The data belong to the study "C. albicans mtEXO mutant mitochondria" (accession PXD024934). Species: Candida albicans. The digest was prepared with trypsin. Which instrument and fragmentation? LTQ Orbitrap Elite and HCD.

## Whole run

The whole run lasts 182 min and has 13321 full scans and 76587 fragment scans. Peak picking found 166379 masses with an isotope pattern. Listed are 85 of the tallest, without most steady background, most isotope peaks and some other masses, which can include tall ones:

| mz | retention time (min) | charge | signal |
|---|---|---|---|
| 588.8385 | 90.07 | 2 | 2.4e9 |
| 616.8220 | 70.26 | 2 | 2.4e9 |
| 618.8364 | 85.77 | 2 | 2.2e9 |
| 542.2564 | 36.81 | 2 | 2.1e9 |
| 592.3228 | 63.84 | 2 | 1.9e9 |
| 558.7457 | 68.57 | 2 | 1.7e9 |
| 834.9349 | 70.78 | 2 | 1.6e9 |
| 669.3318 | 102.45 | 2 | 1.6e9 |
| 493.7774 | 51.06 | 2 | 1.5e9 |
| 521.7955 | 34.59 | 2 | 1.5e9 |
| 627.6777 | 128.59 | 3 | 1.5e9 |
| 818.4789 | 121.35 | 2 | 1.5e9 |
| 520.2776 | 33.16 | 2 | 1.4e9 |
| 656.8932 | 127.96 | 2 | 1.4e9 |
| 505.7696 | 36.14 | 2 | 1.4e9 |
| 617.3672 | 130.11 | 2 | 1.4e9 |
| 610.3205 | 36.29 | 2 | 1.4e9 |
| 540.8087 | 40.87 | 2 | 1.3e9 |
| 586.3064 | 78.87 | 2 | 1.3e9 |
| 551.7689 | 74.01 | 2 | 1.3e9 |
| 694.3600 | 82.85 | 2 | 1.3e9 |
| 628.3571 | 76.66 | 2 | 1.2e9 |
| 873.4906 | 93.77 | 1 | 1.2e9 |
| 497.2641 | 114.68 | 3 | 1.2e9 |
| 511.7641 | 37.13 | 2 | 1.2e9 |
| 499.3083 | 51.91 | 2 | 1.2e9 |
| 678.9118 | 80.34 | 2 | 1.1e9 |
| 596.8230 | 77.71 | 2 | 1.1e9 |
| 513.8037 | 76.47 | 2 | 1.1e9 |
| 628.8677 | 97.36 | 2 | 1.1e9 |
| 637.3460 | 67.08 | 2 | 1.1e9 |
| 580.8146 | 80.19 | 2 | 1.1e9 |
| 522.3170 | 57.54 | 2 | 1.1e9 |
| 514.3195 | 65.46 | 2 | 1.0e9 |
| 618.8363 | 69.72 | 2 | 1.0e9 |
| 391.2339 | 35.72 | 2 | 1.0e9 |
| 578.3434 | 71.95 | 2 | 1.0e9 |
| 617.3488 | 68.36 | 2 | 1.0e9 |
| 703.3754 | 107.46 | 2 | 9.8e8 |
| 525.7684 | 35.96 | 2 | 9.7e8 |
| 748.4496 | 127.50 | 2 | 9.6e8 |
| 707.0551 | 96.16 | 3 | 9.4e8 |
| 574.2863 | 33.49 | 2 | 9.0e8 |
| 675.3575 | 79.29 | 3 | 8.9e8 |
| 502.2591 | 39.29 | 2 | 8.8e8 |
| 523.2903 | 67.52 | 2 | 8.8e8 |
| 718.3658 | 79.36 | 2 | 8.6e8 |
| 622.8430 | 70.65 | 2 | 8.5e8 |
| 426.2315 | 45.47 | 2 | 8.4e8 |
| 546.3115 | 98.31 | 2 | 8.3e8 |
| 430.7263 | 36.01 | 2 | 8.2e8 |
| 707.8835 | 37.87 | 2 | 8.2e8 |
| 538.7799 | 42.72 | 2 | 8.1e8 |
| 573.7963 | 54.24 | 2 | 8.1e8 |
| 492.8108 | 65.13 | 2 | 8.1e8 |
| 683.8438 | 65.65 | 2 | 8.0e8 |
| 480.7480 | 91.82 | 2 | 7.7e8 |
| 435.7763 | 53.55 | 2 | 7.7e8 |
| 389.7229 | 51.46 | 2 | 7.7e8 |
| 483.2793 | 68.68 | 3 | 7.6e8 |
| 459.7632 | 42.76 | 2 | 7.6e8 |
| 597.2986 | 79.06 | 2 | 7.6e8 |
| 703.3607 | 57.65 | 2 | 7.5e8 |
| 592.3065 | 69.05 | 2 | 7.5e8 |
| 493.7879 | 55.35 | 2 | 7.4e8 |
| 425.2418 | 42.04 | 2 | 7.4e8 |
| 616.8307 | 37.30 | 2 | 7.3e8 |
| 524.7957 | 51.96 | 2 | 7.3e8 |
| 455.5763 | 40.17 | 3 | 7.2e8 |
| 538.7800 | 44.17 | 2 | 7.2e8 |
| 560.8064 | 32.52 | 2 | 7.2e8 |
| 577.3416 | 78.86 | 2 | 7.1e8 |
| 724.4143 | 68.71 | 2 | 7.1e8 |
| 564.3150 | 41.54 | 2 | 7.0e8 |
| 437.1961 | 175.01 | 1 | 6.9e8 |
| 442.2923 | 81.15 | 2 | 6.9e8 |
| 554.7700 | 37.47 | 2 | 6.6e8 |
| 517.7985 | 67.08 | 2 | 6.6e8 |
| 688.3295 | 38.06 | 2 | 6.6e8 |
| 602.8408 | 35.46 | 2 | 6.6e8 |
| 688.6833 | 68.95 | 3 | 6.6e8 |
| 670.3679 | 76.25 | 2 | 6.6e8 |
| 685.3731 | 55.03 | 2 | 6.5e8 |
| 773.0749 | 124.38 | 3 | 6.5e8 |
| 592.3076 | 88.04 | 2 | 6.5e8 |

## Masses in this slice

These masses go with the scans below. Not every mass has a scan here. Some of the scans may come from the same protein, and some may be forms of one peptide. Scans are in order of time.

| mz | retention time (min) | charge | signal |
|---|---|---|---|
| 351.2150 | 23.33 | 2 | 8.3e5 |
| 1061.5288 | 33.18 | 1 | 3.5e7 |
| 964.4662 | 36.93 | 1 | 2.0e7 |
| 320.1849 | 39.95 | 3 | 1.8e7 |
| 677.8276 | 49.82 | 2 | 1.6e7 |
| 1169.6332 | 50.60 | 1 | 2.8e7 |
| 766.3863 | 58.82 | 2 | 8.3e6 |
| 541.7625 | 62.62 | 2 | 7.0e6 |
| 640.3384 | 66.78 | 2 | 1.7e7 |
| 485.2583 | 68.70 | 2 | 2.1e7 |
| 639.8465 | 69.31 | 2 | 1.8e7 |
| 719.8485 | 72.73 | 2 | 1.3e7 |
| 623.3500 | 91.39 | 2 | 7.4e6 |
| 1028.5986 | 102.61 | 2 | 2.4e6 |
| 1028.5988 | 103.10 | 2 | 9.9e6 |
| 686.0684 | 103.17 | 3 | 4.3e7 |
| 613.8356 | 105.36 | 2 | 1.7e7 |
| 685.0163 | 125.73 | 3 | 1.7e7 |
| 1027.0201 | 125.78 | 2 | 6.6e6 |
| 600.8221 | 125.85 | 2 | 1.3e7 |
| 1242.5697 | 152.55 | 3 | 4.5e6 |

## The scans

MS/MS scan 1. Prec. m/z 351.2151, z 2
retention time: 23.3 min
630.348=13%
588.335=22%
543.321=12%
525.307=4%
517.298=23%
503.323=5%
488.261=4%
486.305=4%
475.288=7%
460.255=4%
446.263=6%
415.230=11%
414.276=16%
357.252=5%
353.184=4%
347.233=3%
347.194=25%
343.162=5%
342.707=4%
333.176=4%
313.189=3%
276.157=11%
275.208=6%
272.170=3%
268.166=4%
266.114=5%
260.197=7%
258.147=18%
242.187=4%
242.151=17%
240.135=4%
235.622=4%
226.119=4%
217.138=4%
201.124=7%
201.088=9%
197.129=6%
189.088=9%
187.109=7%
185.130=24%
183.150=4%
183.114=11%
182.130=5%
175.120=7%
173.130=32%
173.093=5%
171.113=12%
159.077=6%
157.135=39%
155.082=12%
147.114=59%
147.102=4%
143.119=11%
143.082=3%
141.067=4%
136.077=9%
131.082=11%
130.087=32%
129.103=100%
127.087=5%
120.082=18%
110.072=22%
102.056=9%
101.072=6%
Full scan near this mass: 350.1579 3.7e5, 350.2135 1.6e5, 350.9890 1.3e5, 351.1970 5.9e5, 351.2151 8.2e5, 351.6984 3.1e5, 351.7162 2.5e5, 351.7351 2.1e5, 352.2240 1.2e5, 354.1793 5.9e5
Ranking:
* LAAVAEK - 99%
Source protein: a variant or close relative of Very-long-chain 3-oxoacyl-CoA reductase (CAALFM_CR06070WA, Q59V93)
Annotation:
129.103 y1-H2O
147.114 y1
157.135 a2
130.087 y1-NH3
347.194 y3
185.130 b2
517.298 y5
588.335 y6
258.147 y2-H2O
242.151 internal AAV
276.157 y2
102.056 immonium E
446.263 y4
313.189 internal AAVA

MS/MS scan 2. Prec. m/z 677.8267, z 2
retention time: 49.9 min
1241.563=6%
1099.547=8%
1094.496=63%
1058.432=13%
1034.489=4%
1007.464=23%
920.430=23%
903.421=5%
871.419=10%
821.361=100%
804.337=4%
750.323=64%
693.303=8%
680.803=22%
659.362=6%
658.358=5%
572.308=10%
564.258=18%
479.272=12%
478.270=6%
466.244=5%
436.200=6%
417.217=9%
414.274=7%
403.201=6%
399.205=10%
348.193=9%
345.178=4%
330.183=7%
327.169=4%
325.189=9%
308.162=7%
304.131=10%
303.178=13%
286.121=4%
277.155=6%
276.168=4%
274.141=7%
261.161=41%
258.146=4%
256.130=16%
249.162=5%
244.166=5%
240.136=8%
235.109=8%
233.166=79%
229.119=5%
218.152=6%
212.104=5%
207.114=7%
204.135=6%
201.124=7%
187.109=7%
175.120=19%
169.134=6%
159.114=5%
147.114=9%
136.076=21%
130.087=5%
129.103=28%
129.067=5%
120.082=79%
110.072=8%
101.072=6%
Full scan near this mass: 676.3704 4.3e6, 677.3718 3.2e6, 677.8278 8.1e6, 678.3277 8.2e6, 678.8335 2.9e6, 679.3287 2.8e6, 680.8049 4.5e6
Ranking:
* LFSSVAGEQC[Carbamidomethyl]TR - 99%
Source protein: Mitochondrial ATPase complex subunit ATP10 (CAALFM_CR08130WA, Q5A390)
Annotation:
821.361 y7
233.166 a2
120.082 immonium F
750.323 y6
1094.496 y10
261.161 b2
920.430 y8
1007.464 y9
175.120 y1
564.258 y4
256.130 internal SSV-H2O
417.217 b4-H2O
348.193 b3
693.303 y5
235.109 internal FS
240.136 internal SVA-H2O
274.141 internal SSV
330.183 b3-H2O
187.109 internal SV
207.114 internal FS-CO
436.200 y3
101.072 immonium Q
1241.563 y11
159.114 internal SV-CO
129.067 internal AG
276.168 y2
258.146 internal SVA
345.178 internal SSVA
804.337 y7-NH3

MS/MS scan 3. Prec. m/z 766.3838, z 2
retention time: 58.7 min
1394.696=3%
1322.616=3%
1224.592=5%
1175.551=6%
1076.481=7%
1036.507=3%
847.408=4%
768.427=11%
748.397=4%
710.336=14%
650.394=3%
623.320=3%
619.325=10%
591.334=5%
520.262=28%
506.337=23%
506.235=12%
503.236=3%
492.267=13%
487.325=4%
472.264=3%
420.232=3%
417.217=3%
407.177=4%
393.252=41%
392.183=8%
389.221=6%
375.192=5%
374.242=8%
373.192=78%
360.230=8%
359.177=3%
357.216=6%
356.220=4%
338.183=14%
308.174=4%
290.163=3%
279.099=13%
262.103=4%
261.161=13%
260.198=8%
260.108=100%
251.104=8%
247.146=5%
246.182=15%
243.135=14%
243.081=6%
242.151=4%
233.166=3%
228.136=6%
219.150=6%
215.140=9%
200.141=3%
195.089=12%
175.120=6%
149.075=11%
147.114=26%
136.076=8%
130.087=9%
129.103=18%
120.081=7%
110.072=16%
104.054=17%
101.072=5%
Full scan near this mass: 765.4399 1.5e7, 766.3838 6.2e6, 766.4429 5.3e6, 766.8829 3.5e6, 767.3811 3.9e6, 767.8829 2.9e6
Ranking:
* HGISTGAGVIDADYR - 90%
Source protein: Deoxyuridine 5'-triphosphate nucleotidohydrolase (DUT1, P0CY19)
Annotation:
110.072 immonium H
338.183 y2
195.089 b2
506.235 y4-H2O
136.076 immonium Y
175.120 y1
1224.592 y12
308.174 b3
1036.507 y10
290.163 b3-H2O
1394.696 y14
417.217 y7-H2O^2

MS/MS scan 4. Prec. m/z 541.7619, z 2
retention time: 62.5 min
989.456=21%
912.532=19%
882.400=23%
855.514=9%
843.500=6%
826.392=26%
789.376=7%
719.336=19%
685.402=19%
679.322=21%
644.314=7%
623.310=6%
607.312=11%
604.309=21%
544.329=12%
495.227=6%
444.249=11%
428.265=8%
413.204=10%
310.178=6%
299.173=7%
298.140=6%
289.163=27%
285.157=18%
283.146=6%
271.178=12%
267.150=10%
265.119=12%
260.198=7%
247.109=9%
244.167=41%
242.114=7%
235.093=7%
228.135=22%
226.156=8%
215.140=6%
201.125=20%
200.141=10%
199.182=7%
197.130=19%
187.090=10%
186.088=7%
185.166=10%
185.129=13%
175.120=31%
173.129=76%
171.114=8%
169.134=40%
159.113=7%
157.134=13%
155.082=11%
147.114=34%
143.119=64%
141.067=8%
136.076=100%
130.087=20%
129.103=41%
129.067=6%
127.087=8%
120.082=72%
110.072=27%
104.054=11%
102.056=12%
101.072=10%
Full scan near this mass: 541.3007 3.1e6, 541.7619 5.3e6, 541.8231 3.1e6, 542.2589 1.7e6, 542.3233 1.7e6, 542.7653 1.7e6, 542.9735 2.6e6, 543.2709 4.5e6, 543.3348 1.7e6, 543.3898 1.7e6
Ranking:
* SLYDSLDNR - 99%
Source protein: Mitochondrial ATPase complex subunit ATP10 (CAALFM_CR08130WA, Q5A390)
Annotation:
136.076 immonium Y
173.129 a2
175.120 y1
289.163 y2
882.400 y7
604.309 y5
201.125 b2
719.336 y6

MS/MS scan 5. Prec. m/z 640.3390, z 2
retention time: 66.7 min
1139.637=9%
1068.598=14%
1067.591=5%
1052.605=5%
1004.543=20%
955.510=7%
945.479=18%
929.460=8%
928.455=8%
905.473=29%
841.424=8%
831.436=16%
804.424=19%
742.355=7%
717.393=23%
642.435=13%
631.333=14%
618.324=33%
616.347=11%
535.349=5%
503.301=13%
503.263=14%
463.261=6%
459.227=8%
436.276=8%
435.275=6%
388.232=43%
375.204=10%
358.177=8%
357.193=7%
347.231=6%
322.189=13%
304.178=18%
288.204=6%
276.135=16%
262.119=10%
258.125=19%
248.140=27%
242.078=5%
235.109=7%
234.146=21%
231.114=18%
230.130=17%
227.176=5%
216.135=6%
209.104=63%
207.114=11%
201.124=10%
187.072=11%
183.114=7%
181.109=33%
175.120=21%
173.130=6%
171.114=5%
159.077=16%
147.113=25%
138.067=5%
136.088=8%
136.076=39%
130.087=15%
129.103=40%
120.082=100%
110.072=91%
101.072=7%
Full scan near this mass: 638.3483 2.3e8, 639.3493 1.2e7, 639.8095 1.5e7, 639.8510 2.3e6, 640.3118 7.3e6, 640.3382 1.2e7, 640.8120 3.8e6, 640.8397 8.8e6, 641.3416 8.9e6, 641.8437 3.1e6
Ranking:
* QFVTSTLN[Deamidated]GVGR - 99%
Source protein: Very-long-chain 3-oxoacyl-CoA reductase (CAALFM_CR06070WA, Q59V93)
Annotation:
120.082 immonium F
388.232 y4
905.473 y9
248.140 a2
717.393 y7
175.120 y1
1004.543 y10
804.424 y8
258.125 b2-H2O
276.135 b2
631.333 p-H2O^2
503.263 y5
616.347 y6
375.204 b3
459.227 b4-NH3
358.177 b3-NH3
101.072 a1
357.193 b3-H2O

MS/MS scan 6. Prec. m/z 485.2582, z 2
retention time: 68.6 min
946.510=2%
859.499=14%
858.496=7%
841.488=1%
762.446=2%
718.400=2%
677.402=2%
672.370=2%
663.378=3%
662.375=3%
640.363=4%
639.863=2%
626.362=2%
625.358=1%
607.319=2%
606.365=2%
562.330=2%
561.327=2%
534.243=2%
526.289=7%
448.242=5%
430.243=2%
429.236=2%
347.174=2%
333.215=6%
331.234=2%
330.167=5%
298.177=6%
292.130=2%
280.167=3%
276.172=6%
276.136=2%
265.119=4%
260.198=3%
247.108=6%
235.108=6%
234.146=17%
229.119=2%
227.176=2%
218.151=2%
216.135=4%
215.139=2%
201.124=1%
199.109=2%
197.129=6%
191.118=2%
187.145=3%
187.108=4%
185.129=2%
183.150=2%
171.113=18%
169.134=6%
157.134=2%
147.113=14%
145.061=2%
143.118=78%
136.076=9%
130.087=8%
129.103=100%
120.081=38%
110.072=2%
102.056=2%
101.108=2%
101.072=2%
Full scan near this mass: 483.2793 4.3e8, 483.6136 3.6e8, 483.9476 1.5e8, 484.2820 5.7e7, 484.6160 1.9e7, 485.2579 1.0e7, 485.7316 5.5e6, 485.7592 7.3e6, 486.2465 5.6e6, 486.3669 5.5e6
Ranking:
* EYAFQLAK - 75%
* another sequence or form - 25%
Source protein: Very-long-chain 3-oxoacyl-CoA reductase (CAALFM_CR06070WA, Q59V93), if the peptide is right
Annotation:
129.103 y1-H2O
120.081 immonium F
147.113 y1
136.076 immonium Y
130.087 y1-NH3
265.119 a2
677.402 y6
218.151 y2
606.365 y5
101.072 immonium Q
331.234 y3
101.108 immonium K
102.056 a1
201.124 y2-NH3

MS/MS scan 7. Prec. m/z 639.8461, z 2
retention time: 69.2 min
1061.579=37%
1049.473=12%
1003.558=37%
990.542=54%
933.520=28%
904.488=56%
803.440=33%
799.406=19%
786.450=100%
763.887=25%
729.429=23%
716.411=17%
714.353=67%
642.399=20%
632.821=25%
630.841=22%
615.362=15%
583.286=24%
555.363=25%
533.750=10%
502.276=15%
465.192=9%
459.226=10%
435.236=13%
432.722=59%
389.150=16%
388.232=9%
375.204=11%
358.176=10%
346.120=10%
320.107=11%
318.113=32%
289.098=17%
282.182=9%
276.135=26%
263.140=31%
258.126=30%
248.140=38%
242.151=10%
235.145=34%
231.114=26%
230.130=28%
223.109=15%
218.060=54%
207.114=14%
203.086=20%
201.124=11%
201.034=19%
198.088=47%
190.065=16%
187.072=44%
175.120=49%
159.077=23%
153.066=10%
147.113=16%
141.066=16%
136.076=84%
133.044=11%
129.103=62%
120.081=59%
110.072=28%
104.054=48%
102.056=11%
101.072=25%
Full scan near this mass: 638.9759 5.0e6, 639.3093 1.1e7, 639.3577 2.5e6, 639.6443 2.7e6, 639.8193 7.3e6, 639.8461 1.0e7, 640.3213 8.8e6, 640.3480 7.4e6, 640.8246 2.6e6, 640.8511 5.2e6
Compared with scan 5, the neutral mass is about 0.99 Da lighter. The peaks in common include scan 5's b2, b3, y1 and y4. Shifted by that mass: that scan's y5 to 502.276, y6 to 615.362, y7 to 716.411, y8 to 803.440, y9 to 904.488.
Ranking:
* QFVTSTLNGVGR - 99%
Source protein: Very-long-chain 3-oxoacyl-CoA reductase (CAALFM_CR06070WA, Q59V93)
Annotation:
120.081 immonium F
904.488 y9
175.120 y1
248.140 a2
1003.558 y10
803.440 y8
258.126 b2-H2O
276.135 b2
101.072 a1
630.841 p-H2O^2
716.411 y7
615.362 y6
502.276 y5
375.204 b3
358.176 b3-NH3
459.226 b4-NH3
388.232 y4
Apparently also in the isolation window: GC[Carbamidomethyl]AGFGSSPLAVR, 2+, precursor 639.82. Ions: b2 218.060, b3 289.098, b4 346.120, y5 555.363, y6 642.399, y7 729.429, y8 786.450, y9 933.520, y10 990.542, y11 1061.579

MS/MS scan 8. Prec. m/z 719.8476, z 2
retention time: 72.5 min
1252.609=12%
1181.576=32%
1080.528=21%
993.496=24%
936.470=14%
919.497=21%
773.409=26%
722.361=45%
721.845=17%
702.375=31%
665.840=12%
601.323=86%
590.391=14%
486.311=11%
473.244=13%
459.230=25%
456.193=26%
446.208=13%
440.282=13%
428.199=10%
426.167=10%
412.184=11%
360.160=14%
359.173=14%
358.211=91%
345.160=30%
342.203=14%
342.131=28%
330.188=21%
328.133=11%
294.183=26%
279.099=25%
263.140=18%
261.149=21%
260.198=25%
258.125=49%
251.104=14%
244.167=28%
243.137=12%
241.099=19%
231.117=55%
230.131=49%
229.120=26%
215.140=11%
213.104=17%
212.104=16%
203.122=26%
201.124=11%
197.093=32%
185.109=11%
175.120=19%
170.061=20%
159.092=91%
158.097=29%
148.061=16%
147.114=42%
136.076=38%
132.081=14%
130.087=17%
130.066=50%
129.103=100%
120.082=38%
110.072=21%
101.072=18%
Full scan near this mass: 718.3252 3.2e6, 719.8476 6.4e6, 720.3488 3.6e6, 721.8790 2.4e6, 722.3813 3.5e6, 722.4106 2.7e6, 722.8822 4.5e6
Ranking:
* WATSGYATPEDLK - 99%
Source protein: Mitochondrial ATPase complex subunit ATP10 (CAALFM_CR08130WA, Q5A390)
Annotation:
129.103 y1-H2O
159.092 immonium W
601.323 y5
230.131 a2
258.125 b2
147.114 y1
136.076 immonium Y
1181.576 y11
702.375 y6
342.131 internal PED
773.409 y7
260.198 y2
993.496 y9
1080.528 y10
130.087 y1-NH3
936.470 y8
359.173 b3
446.208 b4
1252.609 y12
428.199 b4-H2O

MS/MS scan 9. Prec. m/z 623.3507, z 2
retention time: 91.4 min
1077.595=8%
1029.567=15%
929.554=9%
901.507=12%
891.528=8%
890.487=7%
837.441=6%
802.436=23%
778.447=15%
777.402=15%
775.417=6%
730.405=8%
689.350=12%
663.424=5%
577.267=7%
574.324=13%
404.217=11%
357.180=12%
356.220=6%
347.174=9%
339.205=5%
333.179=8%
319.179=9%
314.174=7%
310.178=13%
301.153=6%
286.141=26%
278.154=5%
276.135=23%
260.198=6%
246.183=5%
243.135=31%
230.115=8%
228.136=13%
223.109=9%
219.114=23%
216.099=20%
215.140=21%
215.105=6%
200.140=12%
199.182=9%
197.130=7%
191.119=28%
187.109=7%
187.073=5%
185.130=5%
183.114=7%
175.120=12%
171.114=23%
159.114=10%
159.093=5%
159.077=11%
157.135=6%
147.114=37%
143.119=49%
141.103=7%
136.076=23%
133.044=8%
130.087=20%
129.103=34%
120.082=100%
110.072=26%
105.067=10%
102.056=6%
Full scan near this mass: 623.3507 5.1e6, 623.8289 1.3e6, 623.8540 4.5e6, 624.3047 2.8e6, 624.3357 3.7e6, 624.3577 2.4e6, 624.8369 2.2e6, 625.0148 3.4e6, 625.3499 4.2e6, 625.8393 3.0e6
Ranking:
* LELIATEIESK - 90%
Source protein: Very-long-chain 3-oxoacyl-CoA reductase (CAALFM_CR06070WA, Q59V93)
Annotation:
147.114 y1
129.103 y1-H2O
243.135 b2
215.140 a2
130.087 y1-NH3
777.402 y7
890.487 y8
356.220 b3
102.056 immonium E
Apparently also in the isolation window: FAGAVLDGLAGEK, 2+, precursor 624.34. Ions: b2 219.114, b3 276.135, y3 333.179, b4 347.174, y4 404.217, y6 574.324, y7 689.350, y8 802.436, y9 901.507, y11 1029.567

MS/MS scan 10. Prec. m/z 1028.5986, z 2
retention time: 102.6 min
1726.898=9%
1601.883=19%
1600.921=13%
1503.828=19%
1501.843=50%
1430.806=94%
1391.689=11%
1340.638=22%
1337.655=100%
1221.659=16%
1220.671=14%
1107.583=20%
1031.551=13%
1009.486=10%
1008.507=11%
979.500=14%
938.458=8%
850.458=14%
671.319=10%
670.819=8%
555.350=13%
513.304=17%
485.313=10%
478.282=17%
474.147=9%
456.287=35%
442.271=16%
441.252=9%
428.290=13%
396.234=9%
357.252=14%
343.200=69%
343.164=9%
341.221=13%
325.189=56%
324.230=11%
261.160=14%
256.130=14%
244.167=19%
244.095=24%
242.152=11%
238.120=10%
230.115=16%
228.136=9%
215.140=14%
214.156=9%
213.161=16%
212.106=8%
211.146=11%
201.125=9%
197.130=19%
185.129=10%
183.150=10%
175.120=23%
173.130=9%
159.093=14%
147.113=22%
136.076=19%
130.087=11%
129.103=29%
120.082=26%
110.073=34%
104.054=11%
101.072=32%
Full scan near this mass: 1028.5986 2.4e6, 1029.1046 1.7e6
Ranking:
* ITQIVAPIIVSTVENPHPK - 98%
Source protein: Very-long-chain 3-oxoacyl-CoA reductase (CAALFM_CR06070WA, Q59V93)
Annotation:
1430.806 y13
343.200 b3
325.189 b3-H2O
1501.843 y14
456.287 b4
110.073 immonium H
101.072 immonium Q
129.103 y1-H2O
244.095 internal EN
147.113 y1
1107.583 y10
244.167 y2
197.130 b2-H2O
478.282 y4
213.161 internal IV
230.115 internal TQ
442.271 internal TQIV
215.140 b2
1220.671 y11
1600.921 y15
341.221 internal QIV
428.290 a4
555.350 b5
242.152 internal QI
324.230 internal PII
1008.507 y9
211.146 internal PI
130.087 y1-NH3
183.150 internal PI-CO
343.164 internal VEN
173.130 internal TV-CO
214.156 internal QI-CO
201.125 internal TV
212.106 internal NP

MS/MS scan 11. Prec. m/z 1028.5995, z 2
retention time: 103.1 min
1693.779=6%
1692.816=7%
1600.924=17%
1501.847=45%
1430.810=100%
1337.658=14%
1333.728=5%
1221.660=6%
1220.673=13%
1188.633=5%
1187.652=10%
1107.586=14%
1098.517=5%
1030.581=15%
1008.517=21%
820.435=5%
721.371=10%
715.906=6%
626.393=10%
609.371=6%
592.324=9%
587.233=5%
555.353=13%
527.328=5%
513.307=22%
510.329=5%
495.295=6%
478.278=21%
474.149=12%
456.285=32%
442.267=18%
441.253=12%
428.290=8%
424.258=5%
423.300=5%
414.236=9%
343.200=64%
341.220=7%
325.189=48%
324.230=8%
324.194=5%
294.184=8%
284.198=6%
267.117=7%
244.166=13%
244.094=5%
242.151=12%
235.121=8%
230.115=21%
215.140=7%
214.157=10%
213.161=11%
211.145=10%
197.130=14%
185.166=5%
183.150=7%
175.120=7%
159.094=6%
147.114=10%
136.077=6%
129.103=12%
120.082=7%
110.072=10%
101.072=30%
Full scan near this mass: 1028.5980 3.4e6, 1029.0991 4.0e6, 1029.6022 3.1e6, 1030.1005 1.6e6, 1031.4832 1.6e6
The same precursor as scan 10. Recurring here: scan 10's y2, y4, y9, y10, y11, y13, y14 and y15.
Ranking:
* ITQIVAPIIVSTVENPHPK - 98%
Source protein: Very-long-chain 3-oxoacyl-CoA reductase (CAALFM_CR06070WA, Q59V93)
Annotation:
1430.810 y13
343.200 b3
325.189 b3-H2O
1501.847 y14
456.285 b4
101.072 immonium Q
230.115 internal TQ
478.278 y4
1008.517 y9
442.267 internal TQIV
1600.924 y15
1107.586 y10
197.130 b2-H2O
555.353 b5
244.166 y2
1220.673 y11
129.103 y1-H2O
242.151 internal QI
213.161 internal IV
214.157 internal QI-CO
211.145 internal PI
721.371 y6
147.114 y1
626.393 b6
110.072 immonium H
592.324 y5
324.230 internal PII
428.290 a4
235.121 internal PH
215.140 b2
183.150 internal PI-CO
341.220 internal QIV
284.198 internal IVA
715.906 y13^2
510.329 internal PIIVS
820.435 y7
423.300 internal PIIV
185.166 internal IV-CO
244.094 internal EN

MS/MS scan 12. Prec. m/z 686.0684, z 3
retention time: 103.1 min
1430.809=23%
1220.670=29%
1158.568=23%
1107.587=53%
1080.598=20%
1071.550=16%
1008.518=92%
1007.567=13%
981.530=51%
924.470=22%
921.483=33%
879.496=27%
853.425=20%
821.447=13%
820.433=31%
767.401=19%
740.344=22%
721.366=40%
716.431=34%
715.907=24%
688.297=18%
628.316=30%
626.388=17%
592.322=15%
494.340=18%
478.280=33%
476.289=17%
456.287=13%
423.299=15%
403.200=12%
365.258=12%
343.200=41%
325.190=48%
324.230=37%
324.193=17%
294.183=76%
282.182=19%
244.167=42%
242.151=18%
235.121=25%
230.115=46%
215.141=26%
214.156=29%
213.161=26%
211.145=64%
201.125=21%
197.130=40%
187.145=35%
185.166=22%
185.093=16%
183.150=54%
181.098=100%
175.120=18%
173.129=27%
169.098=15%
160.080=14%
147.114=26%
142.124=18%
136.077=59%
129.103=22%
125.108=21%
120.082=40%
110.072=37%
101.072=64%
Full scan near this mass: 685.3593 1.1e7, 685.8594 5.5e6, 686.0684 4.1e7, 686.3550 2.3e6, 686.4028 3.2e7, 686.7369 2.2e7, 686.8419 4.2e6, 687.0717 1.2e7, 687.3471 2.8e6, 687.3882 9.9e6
Same neutral mass as scan 10, in a different charge state. The peaks in common include scan 10's b4, y1, y2, y4, y9, y10, y11 and y13.
Ranking:
* ITQIVAPIIVSTVENPHPK - 99%
Source protein: Very-long-chain 3-oxoacyl-CoA reductase (CAALFM_CR06070WA, Q59V93)
Annotation:
1008.518 y9
101.072 immonium Q
1107.587 y10
325.190 b3-H2O
244.167 y2
343.200 b3
721.366 y6
197.130 b2-H2O
324.230 internal PII
110.072 immonium H
187.145 a2
478.280 y4
921.483 y8
820.433 y7
1220.670 y11
215.141 b2
147.114 y1
715.907 y13^2
1430.809 y13
129.103 y1-H2O
282.182 internal API
626.388 b6
423.299 internal PIIV
592.322 y5
456.287 b4
Apparently also in the isolation window: IPSFALC[Carbamidomethyl]QSFAK, 2+, precursor 684.86. Ions: b2 211.145, y6 740.344, y7 853.425, y8 924.470, y10 1158.568

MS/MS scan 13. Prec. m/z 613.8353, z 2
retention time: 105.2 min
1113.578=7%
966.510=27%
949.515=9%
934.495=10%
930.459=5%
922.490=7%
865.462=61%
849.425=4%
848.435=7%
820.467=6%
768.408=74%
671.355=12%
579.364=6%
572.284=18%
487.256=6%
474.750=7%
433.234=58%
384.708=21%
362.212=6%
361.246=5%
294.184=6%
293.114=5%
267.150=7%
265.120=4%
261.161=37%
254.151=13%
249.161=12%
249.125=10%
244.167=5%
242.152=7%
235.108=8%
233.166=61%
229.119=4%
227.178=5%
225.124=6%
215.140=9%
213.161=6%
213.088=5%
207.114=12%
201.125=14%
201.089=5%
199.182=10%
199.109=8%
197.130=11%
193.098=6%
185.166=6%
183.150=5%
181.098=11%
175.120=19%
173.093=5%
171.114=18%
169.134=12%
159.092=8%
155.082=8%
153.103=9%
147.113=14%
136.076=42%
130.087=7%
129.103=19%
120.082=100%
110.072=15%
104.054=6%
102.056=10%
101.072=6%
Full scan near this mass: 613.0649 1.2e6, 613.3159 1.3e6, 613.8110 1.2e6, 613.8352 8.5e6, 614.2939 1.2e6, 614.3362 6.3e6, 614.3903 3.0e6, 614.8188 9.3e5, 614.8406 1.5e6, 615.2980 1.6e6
Ranking:
* IFTPPVSYFR - 99%
Source protein: Mitochondrial ATPase complex subunit ATP10 (CAALFM_CR08130WA, Q5A390)
Annotation:
120.082 immonium F
768.408 y6
865.462 y7
233.166 a2
433.234 y7^2
136.076 immonium Y
261.161 b2
966.510 y8
384.708 y6^2
175.120 y1
171.114 internal TP-CO
572.284 y4
671.355 y5
169.134 internal PV-CO
197.130 internal PV
181.098 internal TP-H2O
249.125 internal FT
199.109 internal TP
848.435 y7-NH3
1113.578 y9
474.750 y8-H2O^2
294.184 internal PPV
362.212 b3

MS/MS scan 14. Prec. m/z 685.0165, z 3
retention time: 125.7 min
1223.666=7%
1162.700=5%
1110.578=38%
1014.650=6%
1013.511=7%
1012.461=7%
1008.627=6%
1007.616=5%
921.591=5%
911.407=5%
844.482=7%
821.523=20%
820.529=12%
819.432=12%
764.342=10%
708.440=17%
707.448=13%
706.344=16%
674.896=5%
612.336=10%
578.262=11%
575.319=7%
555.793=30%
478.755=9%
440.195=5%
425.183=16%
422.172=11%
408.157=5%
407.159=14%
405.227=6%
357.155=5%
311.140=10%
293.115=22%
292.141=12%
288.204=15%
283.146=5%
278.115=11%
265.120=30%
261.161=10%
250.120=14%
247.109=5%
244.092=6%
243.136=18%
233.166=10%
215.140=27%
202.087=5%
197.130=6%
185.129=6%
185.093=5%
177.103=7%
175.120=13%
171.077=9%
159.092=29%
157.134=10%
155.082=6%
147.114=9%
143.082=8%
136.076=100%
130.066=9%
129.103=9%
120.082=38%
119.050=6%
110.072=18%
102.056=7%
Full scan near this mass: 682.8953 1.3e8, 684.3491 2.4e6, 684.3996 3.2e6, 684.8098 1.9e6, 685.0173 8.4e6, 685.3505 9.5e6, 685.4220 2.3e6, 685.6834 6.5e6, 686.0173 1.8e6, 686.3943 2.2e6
Ranking:
* YENYFILPGHIMSAEIR - 99%
Source protein: Mitochondrial ATPase complex subunit ATP10 (CAALFM_CR08130WA, Q5A390)
Annotation:
136.076 immonium Y
1110.578 y10
120.082 immonium F
555.793 y10^2
265.120 a2
215.140 internal EI-CO
293.115 b2
110.072 immonium H
243.136 internal EI
425.183 internal NYF
288.204 y2
407.159 b3
250.120 internal NY-CO
175.120 y1
292.141 internal PGH
278.115 internal NY
311.140 internal YF
612.336 y11^2
261.161 internal FI
233.166 internal FI-CO
478.755 y8^2
1223.666 y11
102.056 immonium E
575.319 y5
405.227 internal LPGH
244.092 internal EN
155.082 internal PG
283.146 internal YF-CO

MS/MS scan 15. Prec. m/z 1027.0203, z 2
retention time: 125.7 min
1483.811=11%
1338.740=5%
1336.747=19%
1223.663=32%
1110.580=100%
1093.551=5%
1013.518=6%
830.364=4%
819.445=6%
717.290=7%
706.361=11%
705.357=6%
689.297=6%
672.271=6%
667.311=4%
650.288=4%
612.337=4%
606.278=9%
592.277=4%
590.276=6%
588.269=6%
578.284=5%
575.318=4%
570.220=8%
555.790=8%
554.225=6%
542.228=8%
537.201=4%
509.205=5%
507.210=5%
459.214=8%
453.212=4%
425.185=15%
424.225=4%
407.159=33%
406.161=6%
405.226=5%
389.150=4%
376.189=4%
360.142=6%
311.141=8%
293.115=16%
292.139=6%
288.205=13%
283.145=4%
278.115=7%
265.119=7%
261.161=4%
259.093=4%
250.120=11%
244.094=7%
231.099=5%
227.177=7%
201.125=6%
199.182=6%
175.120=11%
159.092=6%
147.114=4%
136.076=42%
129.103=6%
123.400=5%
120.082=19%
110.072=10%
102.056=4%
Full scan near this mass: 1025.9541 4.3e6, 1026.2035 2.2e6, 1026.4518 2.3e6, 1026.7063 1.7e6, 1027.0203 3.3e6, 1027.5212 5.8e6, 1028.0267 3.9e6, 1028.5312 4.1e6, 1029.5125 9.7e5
Same neutral mass as scan 14, at another charge and at about the same time. Recurring here: scan 14's b3, y1, y2, y5, y10, y10^2, y11 and y11^2.
Ranking:
* YENYFILPGHIMSAEIR - 99%
Source protein: Mitochondrial ATPase complex subunit ATP10 (CAALFM_CR08130WA, Q5A390)
Annotation:
1110.580 y10
136.076 immonium Y
407.159 b3
1223.663 y11
120.082 immonium F
1336.747 y12
293.115 b2
425.185 internal NYF
288.205 y2
1483.811 y13
175.120 y1
706.361 y6
250.120 internal NY-CO
110.072 immonium H
555.790 y10^2
570.220 b4
542.228 a4
311.141 internal YF
717.290 b5
278.115 internal NY
244.094 internal EN
265.119 a2
227.177 internal IL
689.297 a5
199.182 internal IL-CO
819.445 y7
554.225 internal ENYF
1013.518 y9
405.226 internal LPGH
1093.551 y10-NH3
283.145 internal YF-CO
424.225 internal YFI
575.318 y5
261.161 internal FI
389.150 b3-H2O
102.056 immonium E
612.337 y11^2

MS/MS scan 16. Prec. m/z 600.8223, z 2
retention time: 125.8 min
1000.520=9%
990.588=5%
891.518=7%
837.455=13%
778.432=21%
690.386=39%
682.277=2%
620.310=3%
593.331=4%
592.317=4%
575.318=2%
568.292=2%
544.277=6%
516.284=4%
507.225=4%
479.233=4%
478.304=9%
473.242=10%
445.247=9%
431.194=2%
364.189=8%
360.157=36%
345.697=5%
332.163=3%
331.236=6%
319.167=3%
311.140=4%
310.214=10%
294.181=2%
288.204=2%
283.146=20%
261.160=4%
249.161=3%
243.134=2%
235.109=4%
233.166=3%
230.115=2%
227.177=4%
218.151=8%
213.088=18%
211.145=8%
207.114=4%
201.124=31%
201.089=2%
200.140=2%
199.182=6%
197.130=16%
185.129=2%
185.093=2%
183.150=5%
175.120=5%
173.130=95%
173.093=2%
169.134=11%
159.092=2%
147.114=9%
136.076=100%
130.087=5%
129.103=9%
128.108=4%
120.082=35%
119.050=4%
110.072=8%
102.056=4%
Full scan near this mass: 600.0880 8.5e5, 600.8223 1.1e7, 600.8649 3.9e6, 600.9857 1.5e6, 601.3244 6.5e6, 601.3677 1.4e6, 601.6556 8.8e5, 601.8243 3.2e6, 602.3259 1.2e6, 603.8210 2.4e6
Ranking:
* SLYFPDFIAK - 99%
Source protein: Mitochondrial ATPase complex subunit ATP10 (CAALFM_CR08130WA, Q5A390)
Annotation:
136.076 immonium Y
173.130 a2
690.386 y6
360.157 internal FPD
120.082 immonium F
201.124 b2
283.146 internal YF-CO
213.088 internal PD
837.455 y7
473.242 internal PDFI
1000.520 y8
147.114 y1
478.304 y4
129.103 y1-H2O
218.151 y2
364.189 b3
544.277 internal PDFIA
331.236 y3
130.087 y1-NH3
345.697 y6^2
593.331 y5
507.225 internal FPDF
311.140 internal YF
261.160 internal FI
233.166 internal FI-CO
185.093 internal PD-CO
200.140 y2-H2O
185.129 internal IA
575.318 y5-H2O

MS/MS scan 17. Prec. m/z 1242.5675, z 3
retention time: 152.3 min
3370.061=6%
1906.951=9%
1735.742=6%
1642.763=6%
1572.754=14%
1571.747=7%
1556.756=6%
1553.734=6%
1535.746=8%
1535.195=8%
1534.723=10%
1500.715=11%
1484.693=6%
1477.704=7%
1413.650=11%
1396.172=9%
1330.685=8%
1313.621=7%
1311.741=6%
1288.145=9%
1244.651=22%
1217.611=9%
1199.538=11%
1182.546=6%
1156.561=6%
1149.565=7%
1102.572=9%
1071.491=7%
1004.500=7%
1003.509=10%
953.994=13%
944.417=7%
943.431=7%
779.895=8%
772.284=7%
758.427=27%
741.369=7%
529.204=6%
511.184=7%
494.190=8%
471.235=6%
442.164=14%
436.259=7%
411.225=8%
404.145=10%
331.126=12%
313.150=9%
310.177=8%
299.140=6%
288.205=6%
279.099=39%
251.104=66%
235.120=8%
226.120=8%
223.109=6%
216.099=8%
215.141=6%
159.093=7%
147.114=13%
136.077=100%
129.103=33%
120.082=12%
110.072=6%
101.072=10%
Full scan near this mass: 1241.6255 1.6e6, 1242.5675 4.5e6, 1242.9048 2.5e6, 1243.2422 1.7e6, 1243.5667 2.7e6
Ranking:
* DYYSQDYDTFVEEYPHTQ[Deamidated]ILDVNMPQSWIK - 85%
* DYYSQDYDTFVEEYPHTQILDVNMPQSWIK via the M+1 peak - 5%
Either deamidation, or the instrument picked a heavier isotope.
Source protein: Mitochondrial ATPase complex subunit ATP10 (CAALFM_CR08130WA, Q5A390)
Annotation for the first candidate:
136.077 immonium Y
251.104 a2
279.099 b2
129.103 y1-H2O
758.427 y6
442.164 b3
147.114 y1
120.082 immonium F
331.126 internal SQD
101.072 immonium Q
1003.509 y8
1288.145 y21^2
1217.611 y10
1396.172 y23^2
1102.572 y9
313.150 internal PQS
216.099 internal SQ
235.120 internal PH
226.120 internal PQ
494.190 internal YSQD
1330.685 y11
511.184 b4-H2O
159.093 immonium W
772.284 b6
1477.704 y24^2
1156.561 y19-NH3^2
110.072 immonium H
1642.763 y27^2

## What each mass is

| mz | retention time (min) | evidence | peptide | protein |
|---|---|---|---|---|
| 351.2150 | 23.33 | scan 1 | LAAVAEK | a variant or close relative of CAALFM_CR06070WA |
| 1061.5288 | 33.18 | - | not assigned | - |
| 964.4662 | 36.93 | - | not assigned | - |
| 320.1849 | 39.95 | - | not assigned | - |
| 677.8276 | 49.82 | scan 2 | LFSSVAGEQC[Carbamidomethyl]TR | Mitochondrial ATPase complex subunit ATP10 (Q5A390) |
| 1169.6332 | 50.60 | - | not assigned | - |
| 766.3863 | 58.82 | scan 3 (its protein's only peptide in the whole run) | HGISTGAGVIDADYR | DUT1 (rests on one peptide) |
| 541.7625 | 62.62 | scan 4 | SLYDSLDNR | Mitochondrial ATPase complex subunit ATP10 (Q5A390) |
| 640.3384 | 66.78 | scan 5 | QFVTSTLN[Deamidated]GVGR | CAALFM_CR06070WA |
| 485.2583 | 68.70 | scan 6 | EYAFQLAK (uncertain) | CAALFM_CR06070WA, if the peptide is right |
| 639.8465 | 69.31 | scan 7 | QFVTSTLNGVGR | CAALFM_CR06070WA |
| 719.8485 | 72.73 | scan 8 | WATSGYATPEDLK | Mitochondrial ATPase complex subunit ATP10 (Q5A390) |
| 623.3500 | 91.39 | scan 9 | LELIATEIESK | CAALFM_CR06070WA |
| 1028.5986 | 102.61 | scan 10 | ITQIVAPIIVSTVENPHPK | CAALFM_CR06070WA |
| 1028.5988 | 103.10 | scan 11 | ITQIVAPIIVSTVENPHPK | CAALFM_CR06070WA |
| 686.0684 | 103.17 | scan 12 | ITQIVAPIIVSTVENPHPK | CAALFM_CR06070WA |
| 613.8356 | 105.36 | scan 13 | IFTPPVSYFR | Mitochondrial ATPase complex subunit ATP10 (Q5A390) |
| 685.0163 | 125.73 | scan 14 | YENYFILPGHIMSAEIR | Mitochondrial ATPase complex subunit ATP10 (Q5A390) |
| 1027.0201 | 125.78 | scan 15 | YENYFILPGHIMSAEIR | Mitochondrial ATPase complex subunit ATP10 (Q5A390) |
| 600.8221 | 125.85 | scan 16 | SLYFPDFIAK | Mitochondrial ATPase complex subunit ATP10 (Q5A390) |
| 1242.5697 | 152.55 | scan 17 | DYYSQDYDTFVEEYPHTQ[Deamidated]ILDVNMPQSWIK | Mitochondrial ATPase complex subunit ATP10 (Q5A390) |

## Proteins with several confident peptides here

- Scans 1, 5, 7, 9, 10, 11 and 12: 4 peptides of Very-long-chain 3-oxoacyl-CoA reductase (CAALFM_CR06070WA, Q59V93) or of its close relatives. Scan 6 may belong here too.
- Scans 2, 4, 8, 13, 14, 15, 16 and 17: 7 peptides of Mitochondrial ATPase complex subunit ATP10 (CAALFM_CR08130WA, Q5A390). These scans cover residues 195-204, 208-217, 225-233, 239-250, 259-288, 309-325 and 349-361 of its 376 residues.